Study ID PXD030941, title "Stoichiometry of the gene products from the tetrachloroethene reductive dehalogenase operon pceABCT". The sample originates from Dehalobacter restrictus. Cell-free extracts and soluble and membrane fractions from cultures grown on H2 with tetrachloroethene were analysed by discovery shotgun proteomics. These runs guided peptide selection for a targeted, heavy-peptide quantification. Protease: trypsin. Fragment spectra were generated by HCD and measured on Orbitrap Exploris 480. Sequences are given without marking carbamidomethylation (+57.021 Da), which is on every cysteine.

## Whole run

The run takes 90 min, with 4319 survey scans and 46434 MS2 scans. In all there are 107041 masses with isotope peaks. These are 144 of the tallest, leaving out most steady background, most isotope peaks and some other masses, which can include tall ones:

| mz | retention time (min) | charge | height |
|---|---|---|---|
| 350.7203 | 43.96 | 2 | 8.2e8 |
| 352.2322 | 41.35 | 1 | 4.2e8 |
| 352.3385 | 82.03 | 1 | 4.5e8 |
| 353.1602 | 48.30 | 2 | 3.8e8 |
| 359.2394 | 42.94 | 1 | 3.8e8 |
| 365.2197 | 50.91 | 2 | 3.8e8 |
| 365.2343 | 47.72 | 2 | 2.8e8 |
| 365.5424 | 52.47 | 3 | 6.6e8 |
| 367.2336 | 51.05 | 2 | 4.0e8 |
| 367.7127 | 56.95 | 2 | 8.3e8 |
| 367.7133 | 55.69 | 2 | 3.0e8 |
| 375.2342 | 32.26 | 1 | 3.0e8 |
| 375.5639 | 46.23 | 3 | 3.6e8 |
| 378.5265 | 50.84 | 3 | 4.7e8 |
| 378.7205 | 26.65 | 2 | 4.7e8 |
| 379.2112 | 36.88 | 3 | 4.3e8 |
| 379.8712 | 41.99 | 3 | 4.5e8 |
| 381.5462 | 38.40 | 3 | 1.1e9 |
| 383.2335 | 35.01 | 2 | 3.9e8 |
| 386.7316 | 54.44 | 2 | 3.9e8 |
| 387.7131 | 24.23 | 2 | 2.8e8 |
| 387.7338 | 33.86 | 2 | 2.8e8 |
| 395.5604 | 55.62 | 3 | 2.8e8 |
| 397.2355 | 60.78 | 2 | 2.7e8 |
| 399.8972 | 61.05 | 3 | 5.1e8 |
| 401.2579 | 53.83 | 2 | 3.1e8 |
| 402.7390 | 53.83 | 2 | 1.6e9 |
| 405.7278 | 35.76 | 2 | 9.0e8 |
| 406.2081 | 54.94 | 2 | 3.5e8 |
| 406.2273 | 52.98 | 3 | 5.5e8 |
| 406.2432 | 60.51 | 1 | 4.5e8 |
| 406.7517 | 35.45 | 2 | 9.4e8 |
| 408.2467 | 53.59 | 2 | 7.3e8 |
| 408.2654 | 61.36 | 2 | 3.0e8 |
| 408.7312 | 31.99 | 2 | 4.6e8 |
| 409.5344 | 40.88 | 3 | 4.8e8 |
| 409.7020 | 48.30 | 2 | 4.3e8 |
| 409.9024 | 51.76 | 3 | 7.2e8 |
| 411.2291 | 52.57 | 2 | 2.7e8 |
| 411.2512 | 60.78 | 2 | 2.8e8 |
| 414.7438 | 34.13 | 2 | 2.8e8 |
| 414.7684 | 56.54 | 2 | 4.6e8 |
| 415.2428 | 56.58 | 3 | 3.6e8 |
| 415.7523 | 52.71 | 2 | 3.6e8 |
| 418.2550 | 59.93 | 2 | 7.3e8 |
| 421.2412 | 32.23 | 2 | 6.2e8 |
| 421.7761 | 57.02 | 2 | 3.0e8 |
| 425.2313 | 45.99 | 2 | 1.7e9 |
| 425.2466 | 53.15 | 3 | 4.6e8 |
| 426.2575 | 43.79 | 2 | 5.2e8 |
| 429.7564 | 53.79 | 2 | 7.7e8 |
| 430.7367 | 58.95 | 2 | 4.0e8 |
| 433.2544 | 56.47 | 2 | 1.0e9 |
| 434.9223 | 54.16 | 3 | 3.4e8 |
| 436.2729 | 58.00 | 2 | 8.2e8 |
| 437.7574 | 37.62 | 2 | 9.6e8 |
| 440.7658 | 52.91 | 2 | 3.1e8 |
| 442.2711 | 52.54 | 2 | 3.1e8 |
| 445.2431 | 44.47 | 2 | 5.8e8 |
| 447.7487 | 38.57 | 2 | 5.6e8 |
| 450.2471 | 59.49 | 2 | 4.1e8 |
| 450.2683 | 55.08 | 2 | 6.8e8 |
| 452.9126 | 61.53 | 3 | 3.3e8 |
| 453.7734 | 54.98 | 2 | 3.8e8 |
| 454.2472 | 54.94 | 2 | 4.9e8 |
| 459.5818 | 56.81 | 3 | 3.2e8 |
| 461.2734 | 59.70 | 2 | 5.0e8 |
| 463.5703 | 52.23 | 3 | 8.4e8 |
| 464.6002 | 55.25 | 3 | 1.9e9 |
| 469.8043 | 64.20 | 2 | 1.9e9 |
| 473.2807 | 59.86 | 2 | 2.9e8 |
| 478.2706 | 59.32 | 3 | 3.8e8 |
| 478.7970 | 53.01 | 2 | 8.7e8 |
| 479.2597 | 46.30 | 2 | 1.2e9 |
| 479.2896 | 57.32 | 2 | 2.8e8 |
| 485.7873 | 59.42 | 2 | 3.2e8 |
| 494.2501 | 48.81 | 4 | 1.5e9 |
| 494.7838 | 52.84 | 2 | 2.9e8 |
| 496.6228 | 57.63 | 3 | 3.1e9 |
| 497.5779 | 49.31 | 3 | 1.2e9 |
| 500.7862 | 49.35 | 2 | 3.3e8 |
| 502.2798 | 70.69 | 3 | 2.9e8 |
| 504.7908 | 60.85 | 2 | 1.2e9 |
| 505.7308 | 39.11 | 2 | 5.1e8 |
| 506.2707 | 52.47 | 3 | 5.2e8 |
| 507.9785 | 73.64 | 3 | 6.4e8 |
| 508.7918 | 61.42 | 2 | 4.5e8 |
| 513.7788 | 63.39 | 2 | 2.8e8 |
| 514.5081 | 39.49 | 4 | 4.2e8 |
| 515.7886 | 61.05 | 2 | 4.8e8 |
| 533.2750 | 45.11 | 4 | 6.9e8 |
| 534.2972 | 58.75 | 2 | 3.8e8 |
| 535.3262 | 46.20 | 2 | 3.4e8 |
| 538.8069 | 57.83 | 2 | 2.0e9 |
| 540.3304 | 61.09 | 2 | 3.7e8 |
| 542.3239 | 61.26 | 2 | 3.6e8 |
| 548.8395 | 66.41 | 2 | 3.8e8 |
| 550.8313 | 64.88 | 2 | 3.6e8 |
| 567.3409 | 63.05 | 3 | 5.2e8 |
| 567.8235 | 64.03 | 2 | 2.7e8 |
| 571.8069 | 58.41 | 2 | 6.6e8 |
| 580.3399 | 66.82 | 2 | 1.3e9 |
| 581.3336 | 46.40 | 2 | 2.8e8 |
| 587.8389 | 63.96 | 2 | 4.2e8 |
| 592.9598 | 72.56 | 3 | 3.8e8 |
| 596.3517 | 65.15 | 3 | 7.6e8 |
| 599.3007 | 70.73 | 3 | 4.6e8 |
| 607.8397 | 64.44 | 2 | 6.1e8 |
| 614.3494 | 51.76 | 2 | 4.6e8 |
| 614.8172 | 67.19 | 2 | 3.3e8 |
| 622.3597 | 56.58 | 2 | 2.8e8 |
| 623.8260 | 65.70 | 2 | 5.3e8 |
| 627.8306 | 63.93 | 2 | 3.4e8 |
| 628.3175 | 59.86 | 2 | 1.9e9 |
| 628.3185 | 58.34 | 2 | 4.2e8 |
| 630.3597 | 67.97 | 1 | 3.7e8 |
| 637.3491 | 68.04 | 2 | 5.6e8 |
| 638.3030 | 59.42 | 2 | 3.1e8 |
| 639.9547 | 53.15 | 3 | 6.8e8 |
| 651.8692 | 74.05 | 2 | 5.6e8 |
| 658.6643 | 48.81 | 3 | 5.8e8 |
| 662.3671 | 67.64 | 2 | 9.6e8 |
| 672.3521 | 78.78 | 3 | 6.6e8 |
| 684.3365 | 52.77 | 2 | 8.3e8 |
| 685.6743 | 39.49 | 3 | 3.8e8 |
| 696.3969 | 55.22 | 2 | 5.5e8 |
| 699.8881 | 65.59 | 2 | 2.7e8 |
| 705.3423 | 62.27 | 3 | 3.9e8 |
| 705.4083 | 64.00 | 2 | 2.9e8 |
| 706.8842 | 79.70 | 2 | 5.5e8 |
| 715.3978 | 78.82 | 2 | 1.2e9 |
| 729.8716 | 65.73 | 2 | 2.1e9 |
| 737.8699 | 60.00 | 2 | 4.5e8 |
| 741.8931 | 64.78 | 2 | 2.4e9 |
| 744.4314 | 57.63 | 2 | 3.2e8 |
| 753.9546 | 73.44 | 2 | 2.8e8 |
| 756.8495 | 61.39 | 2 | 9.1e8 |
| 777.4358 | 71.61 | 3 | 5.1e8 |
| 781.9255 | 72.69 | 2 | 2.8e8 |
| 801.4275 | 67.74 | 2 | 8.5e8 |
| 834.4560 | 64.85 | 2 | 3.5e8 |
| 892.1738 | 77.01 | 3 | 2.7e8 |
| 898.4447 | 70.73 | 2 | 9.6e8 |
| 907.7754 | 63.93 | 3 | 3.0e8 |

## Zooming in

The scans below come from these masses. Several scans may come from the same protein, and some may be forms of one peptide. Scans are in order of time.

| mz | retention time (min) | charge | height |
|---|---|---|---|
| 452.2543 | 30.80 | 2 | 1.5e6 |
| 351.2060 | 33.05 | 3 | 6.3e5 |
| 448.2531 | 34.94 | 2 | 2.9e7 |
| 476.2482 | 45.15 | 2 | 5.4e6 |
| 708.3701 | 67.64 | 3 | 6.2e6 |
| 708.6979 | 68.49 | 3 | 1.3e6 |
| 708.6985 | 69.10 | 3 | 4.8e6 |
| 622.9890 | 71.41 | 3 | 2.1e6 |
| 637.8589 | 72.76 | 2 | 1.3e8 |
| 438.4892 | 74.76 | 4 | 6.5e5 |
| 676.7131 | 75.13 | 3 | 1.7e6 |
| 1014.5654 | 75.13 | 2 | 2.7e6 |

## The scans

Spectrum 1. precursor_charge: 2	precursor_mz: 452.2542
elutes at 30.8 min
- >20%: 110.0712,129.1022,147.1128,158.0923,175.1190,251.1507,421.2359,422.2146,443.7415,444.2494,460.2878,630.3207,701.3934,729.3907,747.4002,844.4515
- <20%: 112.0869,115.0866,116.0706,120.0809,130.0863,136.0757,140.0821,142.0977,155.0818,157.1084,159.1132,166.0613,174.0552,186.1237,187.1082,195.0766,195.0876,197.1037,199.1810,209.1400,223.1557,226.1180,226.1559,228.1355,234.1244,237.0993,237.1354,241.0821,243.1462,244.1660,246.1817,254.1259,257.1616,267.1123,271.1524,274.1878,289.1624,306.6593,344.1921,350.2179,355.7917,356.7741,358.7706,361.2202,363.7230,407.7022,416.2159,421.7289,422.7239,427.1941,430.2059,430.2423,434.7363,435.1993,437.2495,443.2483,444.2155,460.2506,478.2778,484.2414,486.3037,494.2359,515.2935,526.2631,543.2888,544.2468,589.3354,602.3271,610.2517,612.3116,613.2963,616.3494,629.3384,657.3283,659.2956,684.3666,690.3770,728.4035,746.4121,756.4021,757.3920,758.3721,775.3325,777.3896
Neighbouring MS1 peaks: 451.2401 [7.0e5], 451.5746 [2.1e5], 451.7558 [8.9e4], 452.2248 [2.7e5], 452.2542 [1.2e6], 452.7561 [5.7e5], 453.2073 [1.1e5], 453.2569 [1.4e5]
Annotation:
mz,ion
443.7415,precursor-NH3++
175.1190,y1
701.3934,a7
747.4002,y7
630.3207,b6
158.0923,y1-NH3
729.3907,b7
460.2878,y4
112.0869,immonium R-NH3
443.2483,precursor-H2O++
543.2888,b5
612.3116,b6-H2O
157.1084,y1-H2O
613.2963,b6-NH3
444.2155,b4
690.3770,y6
257.1616,y2-NH3
427.1941,b4-NH3
602.3271,a6
306.6593,b6-H2O++
361.2202,y3
526.2631,b5-NH3
197.1037,b2-NH3
344.1921,y3-NH3
515.2935,a5
589.3354,y5
274.1878,y2
Top hit: RGTEVSVR - confident

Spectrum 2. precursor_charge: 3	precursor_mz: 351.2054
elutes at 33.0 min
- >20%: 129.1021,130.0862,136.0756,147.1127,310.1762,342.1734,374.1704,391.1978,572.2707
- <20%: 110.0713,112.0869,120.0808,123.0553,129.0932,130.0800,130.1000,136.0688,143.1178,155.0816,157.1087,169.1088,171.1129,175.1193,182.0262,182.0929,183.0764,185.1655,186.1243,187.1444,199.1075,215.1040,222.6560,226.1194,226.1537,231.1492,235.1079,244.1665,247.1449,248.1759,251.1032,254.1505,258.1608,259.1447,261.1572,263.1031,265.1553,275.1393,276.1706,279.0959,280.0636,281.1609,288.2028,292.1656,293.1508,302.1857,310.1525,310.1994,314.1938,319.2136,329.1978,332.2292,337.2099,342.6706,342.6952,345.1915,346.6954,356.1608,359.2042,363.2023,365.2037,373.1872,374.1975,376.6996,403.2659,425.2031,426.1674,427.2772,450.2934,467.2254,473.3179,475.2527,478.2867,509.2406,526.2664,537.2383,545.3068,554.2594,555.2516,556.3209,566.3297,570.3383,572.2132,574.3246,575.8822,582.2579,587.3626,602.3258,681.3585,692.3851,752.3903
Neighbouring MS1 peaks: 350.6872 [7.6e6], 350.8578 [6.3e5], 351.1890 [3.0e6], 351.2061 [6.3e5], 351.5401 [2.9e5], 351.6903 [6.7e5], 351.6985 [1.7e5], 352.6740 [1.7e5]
Annotation:
mz,ion
129.1021,y1-H2O
147.1127,y1
130.0862,y1-NH3
365.2037,b3
346.6954,b6++
110.0713,immonium H
475.2527,y4
692.3851,b6
450.2934,a4
478.2867,b4
261.1572,y2
112.0869,immonium R-NH3
337.2099,a3
574.3246,y5
Top hit: RAHIVDVNK - likely

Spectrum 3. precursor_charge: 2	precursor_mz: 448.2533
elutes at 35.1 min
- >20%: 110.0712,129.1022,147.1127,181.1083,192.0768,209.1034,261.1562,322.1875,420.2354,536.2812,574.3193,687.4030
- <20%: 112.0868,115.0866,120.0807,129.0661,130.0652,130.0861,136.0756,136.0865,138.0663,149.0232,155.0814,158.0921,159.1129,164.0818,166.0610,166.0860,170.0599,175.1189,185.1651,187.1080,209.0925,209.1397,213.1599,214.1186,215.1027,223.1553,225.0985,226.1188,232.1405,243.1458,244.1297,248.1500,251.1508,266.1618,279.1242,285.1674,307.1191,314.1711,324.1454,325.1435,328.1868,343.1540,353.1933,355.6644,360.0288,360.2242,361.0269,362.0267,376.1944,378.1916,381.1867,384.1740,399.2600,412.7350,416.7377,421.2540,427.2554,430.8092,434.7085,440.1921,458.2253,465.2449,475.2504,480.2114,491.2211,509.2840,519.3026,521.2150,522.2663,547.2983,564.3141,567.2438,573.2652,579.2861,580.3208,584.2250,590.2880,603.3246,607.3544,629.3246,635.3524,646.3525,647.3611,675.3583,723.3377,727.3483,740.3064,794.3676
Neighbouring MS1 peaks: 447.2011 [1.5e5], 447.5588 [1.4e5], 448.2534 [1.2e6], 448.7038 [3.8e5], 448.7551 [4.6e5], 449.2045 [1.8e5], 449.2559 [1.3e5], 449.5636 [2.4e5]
Annotation:
mz,ion
209.1034,b2
129.1022,y1-H2O
110.0712,immonium H
322.1875,b3
687.4030,y6
181.1083,a2
147.1127,y1
261.1562,y2
574.3193,y5
536.2812,b5
130.0861,y1-NH3
412.7350,y7++
328.1868,int(IVD)
360.2242,y3
475.2504,y4
244.1297,y2-NH3
251.1508,int(HI)
465.2449,int(HIVD)
223.1553,int(HI-CO)
215.1027,int(VD)
635.3524,b6
185.1651,int(IV-CO)
187.1080,int(VD-CO)
213.1599,int(IV)
421.2540,b4
458.2253,y4-NH3
427.2554,int(IVDV)
607.3544,a6
314.1711,int(VDV)
243.1458,y2-H2O
214.1186,int(VN)
Top hit: AHIVDVNK - confident

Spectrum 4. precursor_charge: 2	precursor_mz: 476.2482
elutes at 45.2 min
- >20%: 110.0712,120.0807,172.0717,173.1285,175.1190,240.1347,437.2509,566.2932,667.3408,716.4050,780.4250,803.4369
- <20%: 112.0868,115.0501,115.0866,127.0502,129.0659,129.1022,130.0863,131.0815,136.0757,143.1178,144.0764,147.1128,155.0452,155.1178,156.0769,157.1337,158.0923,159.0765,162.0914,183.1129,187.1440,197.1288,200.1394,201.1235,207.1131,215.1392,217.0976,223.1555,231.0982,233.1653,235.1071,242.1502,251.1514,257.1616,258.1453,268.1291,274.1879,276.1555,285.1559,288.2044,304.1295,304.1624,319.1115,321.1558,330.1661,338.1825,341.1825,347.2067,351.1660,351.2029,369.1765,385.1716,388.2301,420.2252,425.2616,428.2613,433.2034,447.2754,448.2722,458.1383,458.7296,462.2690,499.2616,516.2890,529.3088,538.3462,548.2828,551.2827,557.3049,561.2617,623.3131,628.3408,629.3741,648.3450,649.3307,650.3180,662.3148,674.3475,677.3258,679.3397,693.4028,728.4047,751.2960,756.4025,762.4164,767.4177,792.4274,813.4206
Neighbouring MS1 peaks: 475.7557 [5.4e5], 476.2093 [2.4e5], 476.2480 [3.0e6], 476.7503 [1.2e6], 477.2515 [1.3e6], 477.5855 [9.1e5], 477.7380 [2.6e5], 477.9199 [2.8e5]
Annotation:
mz,ion
667.3408,y5
566.2932,y4
172.0717,b2
175.1190,y1
780.4250,y6
437.2509,y3
155.0452,b2-NH3
136.0757,immonium Y
321.1558,y2-NH3
338.1825,y2
231.0982,int(TE)
369.1765,b4-NH3
548.2828,y4-H2O
158.0923,y1-NH3
215.1392,int(IT)
257.1616,a3
330.1661,int(TEV)
187.1440,int(IT-CO)
649.3307,y5-H2O
144.0764,a2
268.1291,b3-NH3
420.2252,y3-NH3
285.1559,b3
112.0868,immonium R-NH3
650.3180,y5-NH3
197.1288,int(IT-H2O)
762.4164,y6-H2O
Top hit: GNITEVYR - confident

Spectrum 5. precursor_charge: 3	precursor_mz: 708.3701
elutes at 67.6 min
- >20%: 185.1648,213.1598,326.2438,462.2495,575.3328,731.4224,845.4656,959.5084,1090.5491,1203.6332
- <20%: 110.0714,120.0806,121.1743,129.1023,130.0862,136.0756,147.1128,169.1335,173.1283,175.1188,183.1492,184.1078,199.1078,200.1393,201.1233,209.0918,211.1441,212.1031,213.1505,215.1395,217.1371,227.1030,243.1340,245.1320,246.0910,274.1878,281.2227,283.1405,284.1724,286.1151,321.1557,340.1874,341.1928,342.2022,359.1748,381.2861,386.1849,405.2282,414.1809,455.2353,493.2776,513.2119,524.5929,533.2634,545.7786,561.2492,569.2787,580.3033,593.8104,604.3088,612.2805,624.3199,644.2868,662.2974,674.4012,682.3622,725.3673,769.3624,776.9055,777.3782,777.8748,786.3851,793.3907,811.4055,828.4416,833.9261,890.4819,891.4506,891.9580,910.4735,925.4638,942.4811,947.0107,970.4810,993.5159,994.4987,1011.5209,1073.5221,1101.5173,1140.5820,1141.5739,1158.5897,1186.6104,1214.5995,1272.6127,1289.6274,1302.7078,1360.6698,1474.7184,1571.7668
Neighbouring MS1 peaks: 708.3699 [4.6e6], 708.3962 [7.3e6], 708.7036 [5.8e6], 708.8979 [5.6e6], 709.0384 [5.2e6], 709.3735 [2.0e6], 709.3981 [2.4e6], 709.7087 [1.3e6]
Annotation:
mz,ion
213.1598,b2
185.1648,a2
283.1405,int(PNA)
811.4055,y7
1158.5897,y10
1011.5209,y9
786.3851,y14++
183.1492,int(PL-CO)
212.1031,int(PN)
910.4735,y8
569.2787,y5
682.3622,y6
211.1441,int(PL)
1289.6274,y11
120.0806,immonium F
414.1809,int(PNAM)
1360.6698,y12
173.1283,int(TV-CO)
1571.7668,y14
777.8748,y14-NH3++
243.1340,int(LE)
833.9261,y15-H2O++
342.2022,b3
561.2492,int(PNAMF)
777.3782,y14-H2O++
994.4987,y9-NH3
455.2353,y4
1141.5739,y10-NH3
110.0714,immonium H
493.2776,int(PLPNA)
793.3907,y7-H2O
215.1395,int(LE-CO)
284.1724,y2
227.1030,int(EP)
662.2974,int(PNAMFT)
147.1128,y1
624.3199,int(PLPNAM)
341.1928,y3
891.9580,y16++ M+1
1140.5820,y10-H2O
1272.6127,y11-NH3
993.5159,y9-H2O
184.1078,int(PN-CO)
201.1233,int(TV)
340.1874,int(LEP)
1474.7184,y13
199.1078,int(EP-CO)
209.0918,int(EP-H2O)
286.1151,int(NNG)
891.4506,y16++
130.0862,y1-NH3
129.1023,y1-H2O
Top hit: VLEPLPNAMFTVELNNGHK - confident
Probably co-isolated: IVLMNNGVLGMVR (2+, m/z 708.40): y1 175.1188, y2 274.1878, b3 326.2438, y3 405.2282, y4 462.2495, y5 575.3328, y6 674.4012, y7 731.4224, y8 845.4656, y9 959.5084, y10 1090.5491, y11 1203.6332, y12 1302.7078

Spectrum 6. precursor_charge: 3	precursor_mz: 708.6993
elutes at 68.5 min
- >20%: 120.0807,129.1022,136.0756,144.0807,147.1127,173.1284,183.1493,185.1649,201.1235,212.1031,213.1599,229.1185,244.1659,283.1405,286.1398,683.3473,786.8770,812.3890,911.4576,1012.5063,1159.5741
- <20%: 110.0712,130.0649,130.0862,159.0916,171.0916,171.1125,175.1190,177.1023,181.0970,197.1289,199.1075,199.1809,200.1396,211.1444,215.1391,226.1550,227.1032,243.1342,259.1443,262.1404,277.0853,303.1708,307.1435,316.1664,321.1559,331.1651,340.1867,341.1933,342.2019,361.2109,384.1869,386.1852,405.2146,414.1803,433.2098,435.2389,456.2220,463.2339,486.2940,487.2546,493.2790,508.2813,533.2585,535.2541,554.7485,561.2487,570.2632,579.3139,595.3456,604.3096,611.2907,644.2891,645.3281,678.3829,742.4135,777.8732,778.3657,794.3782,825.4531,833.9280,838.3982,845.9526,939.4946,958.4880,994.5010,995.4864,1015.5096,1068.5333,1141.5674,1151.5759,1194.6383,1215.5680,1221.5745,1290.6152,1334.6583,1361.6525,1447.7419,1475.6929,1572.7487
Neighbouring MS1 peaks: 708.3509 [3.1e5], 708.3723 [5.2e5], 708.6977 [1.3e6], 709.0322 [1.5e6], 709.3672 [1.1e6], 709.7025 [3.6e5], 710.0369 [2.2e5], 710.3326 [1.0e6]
Relative to scan 5, this peptide measures about 0.99 Da heavier. Recurring here: scan 5's b2, b3, y1 and y3. Moved by the same mass: that scan's y4 to 456.2220, y5 to 570.2632, y6 to 683.3473, y7 to 812.3890, y8 to 911.4576.
Annotation:
mz,ion
185.1649,a2
213.1599,b2
201.1235,int(TV)
120.0807,immonium F
1159.5741,y10
812.3890,y7
786.8770,y14++
173.1284,int(TV-CO)
283.1405,int(PNA)
1012.5063,y9
183.1493,int(PL-CO)
229.1185,int(VE)
212.1031,int(PN)
147.1127,y1
911.4576,y8
129.1022,y1-H2O
683.3473,y6
570.2632,y5
1290.6152,y11
211.1444,int(PL)
414.1803,int(PNAM)
341.1933,y3
110.0712,immonium H
1361.6525,y12
130.0862,y1-NH3
342.2019,b3
243.1342,int(LE)
778.3657,y14-NH3++
1572.7487,y14
215.1391,int(LE-CO)
199.1075,int(EP-CO)
561.2487,int(PNAMF)
794.3782,y7-H2O
456.2220,y4
1475.6929,y13
777.8732,y14-H2O++
227.1032,int(EP)
340.1867,int(LEP)
1141.5674,y10-H2O
994.5010,y9-H2O
493.2790,int(PLPNA)
995.4864,y9-NH3
Top hit: VLEPLPNAMFTVELNN(+0.98)GHK - confident

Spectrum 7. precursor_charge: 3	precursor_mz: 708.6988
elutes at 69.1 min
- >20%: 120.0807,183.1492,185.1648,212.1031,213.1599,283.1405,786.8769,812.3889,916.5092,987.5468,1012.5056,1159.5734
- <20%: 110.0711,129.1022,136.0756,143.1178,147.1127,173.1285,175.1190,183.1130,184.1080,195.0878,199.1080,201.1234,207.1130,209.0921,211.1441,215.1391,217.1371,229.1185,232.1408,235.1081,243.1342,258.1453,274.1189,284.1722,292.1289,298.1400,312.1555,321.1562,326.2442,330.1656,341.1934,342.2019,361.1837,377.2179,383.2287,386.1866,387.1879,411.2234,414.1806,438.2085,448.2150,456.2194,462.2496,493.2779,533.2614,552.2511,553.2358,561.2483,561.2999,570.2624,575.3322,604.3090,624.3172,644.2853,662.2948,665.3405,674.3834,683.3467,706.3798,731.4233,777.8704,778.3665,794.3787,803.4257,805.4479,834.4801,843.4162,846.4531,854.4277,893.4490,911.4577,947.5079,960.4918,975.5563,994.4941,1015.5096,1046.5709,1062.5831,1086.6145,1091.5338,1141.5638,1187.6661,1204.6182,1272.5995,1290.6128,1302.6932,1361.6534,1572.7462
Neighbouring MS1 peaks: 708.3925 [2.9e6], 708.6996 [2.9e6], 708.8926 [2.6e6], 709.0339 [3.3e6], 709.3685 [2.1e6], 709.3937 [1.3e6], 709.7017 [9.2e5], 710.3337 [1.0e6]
The same precursor as scan 6. Recurring here: scan 6's y7, y8, y9, y10, y11, y12, y14 and y14++.
Annotation:
mz,ion
185.1648,a2
213.1599,b2
283.1405,int(PNA)
120.0807,immonium F
812.3889,y7
1159.5734,y10
1012.5056,y9
183.1492,int(PL-CO)
786.8769,y14++
212.1031,int(PN)
683.3467,y6
911.4577,y8
570.2624,y5
341.1934,y3
456.2194,y4
201.1234,int(TV)
173.1285,int(TV-CO)
229.1185,int(VE)
414.1806,int(PNAM)
1290.6128,y11
342.2019,b3
330.1656,int(TVE)
211.1441,int(PL)
312.1555,int(TVE-H2O)
1572.7462,y14
243.1342,int(LE)
794.3787,y7-H2O
778.3665,y14-NH3++
1361.6534,y12
147.1127,y1
1141.5638,y10-H2O
561.2483,int(PNAMF)
777.8704,y14-H2O++
994.4941,y9-H2O
284.1722,y2
624.3172,int(PLPNAM)
215.1391,int(LE-CO)
129.1022,y1-H2O
662.2948,int(PNAMFT)
493.2779,int(PLPNA)
438.2085,y4-H2O
947.5079,b9-H2O
110.0711,immonium H
843.4162,y15++
893.4490,y8-H2O
195.0878,int(GH)
184.1080,int(PN-CO)
1272.5995,y11-H2O
553.2358,y5-NH3
183.1130,int(TV-H2O)
Top hit: VLEPLPNAMFTVELNN(+0.98)GHK - confident

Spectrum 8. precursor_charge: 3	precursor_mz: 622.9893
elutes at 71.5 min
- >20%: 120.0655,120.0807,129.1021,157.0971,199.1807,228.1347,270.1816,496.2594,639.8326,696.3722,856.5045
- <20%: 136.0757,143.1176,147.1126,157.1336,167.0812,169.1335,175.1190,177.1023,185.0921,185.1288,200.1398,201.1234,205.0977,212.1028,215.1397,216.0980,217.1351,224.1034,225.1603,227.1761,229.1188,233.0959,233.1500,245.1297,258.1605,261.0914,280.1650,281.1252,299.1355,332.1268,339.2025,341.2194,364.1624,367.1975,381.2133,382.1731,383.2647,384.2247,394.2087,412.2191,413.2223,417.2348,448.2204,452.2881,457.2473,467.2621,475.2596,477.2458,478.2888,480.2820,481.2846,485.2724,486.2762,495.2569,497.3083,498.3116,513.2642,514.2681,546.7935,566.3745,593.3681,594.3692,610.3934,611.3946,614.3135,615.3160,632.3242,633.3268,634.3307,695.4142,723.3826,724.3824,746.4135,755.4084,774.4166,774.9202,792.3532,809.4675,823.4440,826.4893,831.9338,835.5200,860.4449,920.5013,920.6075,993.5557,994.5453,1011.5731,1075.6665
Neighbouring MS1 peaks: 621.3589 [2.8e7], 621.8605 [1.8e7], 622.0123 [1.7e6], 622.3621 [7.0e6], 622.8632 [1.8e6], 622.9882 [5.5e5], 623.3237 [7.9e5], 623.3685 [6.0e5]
Annotation:
mz,ion
120.0807,immonium F
696.3722,y11++
639.8326,y10++
860.4449,y15++
175.1190,y1
774.9202,y13++ M+1
831.9338,y14++
774.4166,y13++
205.0977,b2
177.1023,a2
546.7935,y9++
478.2888,y3
Top hit: FGDGVIWVTAVEDFRR - probable

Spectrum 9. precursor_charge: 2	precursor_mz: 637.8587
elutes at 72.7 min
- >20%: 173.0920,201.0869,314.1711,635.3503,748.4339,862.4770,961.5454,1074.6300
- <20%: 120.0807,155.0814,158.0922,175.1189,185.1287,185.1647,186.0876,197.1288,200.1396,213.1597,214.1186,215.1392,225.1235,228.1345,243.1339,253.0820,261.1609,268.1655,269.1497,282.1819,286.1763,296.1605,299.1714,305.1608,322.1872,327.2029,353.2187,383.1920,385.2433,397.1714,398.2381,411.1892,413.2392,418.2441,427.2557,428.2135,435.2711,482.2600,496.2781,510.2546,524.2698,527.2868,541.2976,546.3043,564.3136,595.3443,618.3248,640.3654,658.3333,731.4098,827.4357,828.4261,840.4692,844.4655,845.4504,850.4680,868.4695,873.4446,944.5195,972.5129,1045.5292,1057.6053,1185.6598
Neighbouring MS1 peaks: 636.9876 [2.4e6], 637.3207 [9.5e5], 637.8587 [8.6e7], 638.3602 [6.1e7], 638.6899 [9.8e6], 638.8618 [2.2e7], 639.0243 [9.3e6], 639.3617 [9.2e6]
Annotation:
mz,ion
862.4770,y7
201.0869,b2
961.5454,y8
635.3503,y5
314.1711,b3
748.4339,y6
173.0920,a2
1074.6300,y9
564.3136,y4
435.2711,y3
185.1647,int(IV-CO)
175.1189,y1
845.4504,y7-NH3
327.2029,int(IVN)
322.1872,y2
428.2135,int(NLAE)
214.1186,int(VN)
213.1597,int(IV)
305.1608,y2-NH3
286.1763,a3
944.5195,y8-NH3
527.2868,b5
228.1345,int(NL)
640.3654,b6
510.2546,b5-NH3
200.1396,int(NL-CO)
413.2392,b4
299.1714,int(NLA)
418.2441,y3-NH3
215.1392,int(EI-CO)
243.1339,int(EI)
385.2433,a4
296.1605,b3-H2O
1057.6053,y9-NH3
158.0922,y1-NH3
398.2381,int(VNLA)
120.0807,immonium F
546.3043,y4-H2O
261.1609,int(IF)
618.3248,y5-NH3
225.1235,int(EI-H2O)
844.4655,y7-H2O
185.1287,int(LA)
1185.6598,y10-H2O
427.2557,int(LAEI)
731.4098,y6-NH3
Top hit: AEIVNLAEIFR - confident

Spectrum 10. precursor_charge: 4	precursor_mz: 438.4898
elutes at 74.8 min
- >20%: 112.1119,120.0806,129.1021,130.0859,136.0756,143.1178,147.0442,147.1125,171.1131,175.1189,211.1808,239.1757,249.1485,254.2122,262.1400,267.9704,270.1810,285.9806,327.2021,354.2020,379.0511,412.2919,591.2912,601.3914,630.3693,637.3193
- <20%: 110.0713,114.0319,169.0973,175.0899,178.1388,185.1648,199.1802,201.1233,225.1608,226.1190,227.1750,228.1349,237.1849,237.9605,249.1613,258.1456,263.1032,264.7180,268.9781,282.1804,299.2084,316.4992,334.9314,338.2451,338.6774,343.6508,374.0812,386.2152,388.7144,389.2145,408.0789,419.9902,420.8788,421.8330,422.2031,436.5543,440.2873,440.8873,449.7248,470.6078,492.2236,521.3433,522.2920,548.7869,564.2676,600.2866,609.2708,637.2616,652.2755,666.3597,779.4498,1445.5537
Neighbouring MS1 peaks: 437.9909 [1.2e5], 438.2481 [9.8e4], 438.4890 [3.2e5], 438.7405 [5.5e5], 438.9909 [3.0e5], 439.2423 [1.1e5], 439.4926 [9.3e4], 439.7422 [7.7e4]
Annotation: none made
Top hit: unknown

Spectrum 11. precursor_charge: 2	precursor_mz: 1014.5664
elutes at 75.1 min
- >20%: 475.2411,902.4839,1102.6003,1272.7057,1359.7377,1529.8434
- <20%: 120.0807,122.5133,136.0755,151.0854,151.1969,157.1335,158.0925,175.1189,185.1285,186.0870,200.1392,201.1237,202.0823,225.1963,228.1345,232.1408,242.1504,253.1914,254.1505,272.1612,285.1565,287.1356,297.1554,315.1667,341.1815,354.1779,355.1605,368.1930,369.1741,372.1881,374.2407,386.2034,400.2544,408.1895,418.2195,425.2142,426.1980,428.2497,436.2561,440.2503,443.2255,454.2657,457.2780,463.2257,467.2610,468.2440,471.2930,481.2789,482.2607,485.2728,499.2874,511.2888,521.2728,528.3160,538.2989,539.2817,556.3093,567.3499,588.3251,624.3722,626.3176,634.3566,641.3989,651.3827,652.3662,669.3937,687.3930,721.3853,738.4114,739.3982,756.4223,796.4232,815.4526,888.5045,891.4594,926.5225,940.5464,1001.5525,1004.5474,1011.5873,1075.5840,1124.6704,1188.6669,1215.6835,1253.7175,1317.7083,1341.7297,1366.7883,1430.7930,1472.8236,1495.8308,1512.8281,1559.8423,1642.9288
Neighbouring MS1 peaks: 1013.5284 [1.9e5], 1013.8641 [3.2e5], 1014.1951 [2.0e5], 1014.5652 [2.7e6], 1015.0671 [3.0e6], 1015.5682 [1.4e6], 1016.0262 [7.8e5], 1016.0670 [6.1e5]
Annotation:
mz,ion
1359.7377,y13
1102.6003,y10
1529.8434,y15
1272.7057,y12
902.4839,y8
475.2411,y4
1001.5525,y9
588.3251,y5
232.1408,y2
539.2817,b6-NH3
499.2874,b5
1472.8236,y14
386.2034,b4
1215.6835,y11
185.1285,b2
556.3093,b6
157.1335,a2
315.1667,int(LSN)
652.3662,b7-NH3
368.1930,b4-H2O
202.0823,int(SN)
471.2930,a5
687.3930,y6
175.1189,y1
538.2989,b6-H2O
228.1345,int(NL)
418.2195,y3
372.1881,int(SNLG)
482.2607,b5-NH3
815.4526,y7
285.1565,int(NLG)
272.1612,b3
1642.9288,y16
669.3937,b7
369.1741,b4-NH3
201.1237,int(LS)
1341.7297,b14
428.2497,int(LSNL)
528.3160,a6
739.3982,b8-NH3
254.1505,b3-H2O
297.1554,int(LSN-H2O)
641.3989,a7
796.4232,b9-NH3
481.2789,b5-H2O
756.4223,b8
651.3827,b7-H2O
200.1392,int(NL-CO)
926.5225,b10
1512.8281,y15-NH3
158.0925,y1-NH3
738.4114,b8-H2O
Top hit: ALSNLGISGITVSQVLGWGR - confident

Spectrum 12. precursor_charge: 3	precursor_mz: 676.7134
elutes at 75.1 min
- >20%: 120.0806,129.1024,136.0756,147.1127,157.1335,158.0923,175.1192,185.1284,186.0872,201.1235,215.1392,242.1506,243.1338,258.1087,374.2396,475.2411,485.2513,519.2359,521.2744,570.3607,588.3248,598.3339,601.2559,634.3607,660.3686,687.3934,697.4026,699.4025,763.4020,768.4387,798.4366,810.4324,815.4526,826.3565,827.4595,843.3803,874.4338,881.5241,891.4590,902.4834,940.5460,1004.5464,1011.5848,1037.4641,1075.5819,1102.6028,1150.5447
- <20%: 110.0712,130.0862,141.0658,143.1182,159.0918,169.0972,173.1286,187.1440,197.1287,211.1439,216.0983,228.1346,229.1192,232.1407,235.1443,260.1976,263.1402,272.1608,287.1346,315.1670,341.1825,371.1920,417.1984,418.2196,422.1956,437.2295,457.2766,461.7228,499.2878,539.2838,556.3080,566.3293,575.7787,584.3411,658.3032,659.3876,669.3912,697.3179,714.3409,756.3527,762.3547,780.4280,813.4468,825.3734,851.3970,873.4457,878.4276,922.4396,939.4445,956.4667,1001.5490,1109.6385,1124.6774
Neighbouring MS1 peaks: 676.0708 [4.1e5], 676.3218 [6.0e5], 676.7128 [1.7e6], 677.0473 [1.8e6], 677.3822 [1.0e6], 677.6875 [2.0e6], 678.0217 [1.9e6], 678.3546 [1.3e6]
Same neutral mass as scan 11, at another charge and at about the same time. Recurring here: scan 11's y3, y4, y5, y6, y7, y8, y9 and y10.
Annotation:
mz,ion
475.2411,y4
588.3248,y5
902.4834,y8
157.1335,a2
687.3934,y6
158.0923,y1-NH3
185.1284,b2
175.1192,y1
815.4526,y7
1102.6028,y10
499.2878,b5
418.2196,y3
232.1407,y2
315.1670,int(LSN)
813.4468,b9
669.3912,b7
159.0918,immonium W
556.3080,b6
1001.5490,y9
539.2838,b6-NH3
272.1608,b3
Top hit: ALSNLGISGITVSQVLGWGR - confident
Probably co-isolated: SGHPGGSLSAADILAVLYFR (3+, m/z 677.69): y3 485.2513, y4 598.3339, y5 697.4026, y6 768.4387, b10 851.3970, y7 881.5241, b11 922.4396, b12 1037.4641, y9 1109.6385, b13 1150.5447

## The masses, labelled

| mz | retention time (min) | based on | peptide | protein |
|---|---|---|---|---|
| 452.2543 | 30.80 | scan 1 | RGTEVSVR | P-II family nitrogen regulator (A0A857DLN2) |
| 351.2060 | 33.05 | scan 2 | RAHIVDVNK (uncertain) | ilvN, if the peptide is right |
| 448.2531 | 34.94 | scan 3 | AHIVDVNK | ilvN |
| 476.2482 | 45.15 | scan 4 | GNITEVYR | P-II family nitrogen regulator (A0A857DLN2) |
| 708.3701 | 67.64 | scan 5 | VLEPLPNAMFTVELNNGHK | infA |
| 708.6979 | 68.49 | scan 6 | VLEPLPNAMFTVELNN(+0.98)GHK | infA |
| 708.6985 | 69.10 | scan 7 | VLEPLPNAMFTVELNN(+0.98)GHK | infA |
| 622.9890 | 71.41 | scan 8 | FGDGVIWVTAVEDFRR | P-II family nitrogen regulator (A0A857DLN2) |
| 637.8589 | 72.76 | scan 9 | AEIVNLAEIFR | ilvN |
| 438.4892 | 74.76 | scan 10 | unassigned | - |
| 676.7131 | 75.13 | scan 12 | ALSNLGISGITVSQVLGWGR | P-II family nitrogen regulator (A0A857DLN2) |
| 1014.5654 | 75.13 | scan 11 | ALSNLGISGITVSQVLGWGR | P-II family nitrogen regulator (A0A857DLN2) |

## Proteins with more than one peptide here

- Scans 1, 4, 8, 11 and 12: 4 peptides of P-II family nitrogen regulator (GQ588_11915, A0A857DLN2). These scans cover residues 19-38, 41-55 and 87-102 of its 111 residues.
- Scans 3 and 9: 2 peptides of Acetolactate synthase small subunit (ilvN, A0A857DHD6). These scans cover residues 100-118 of its 165 residues. Scan 2 may belong here too.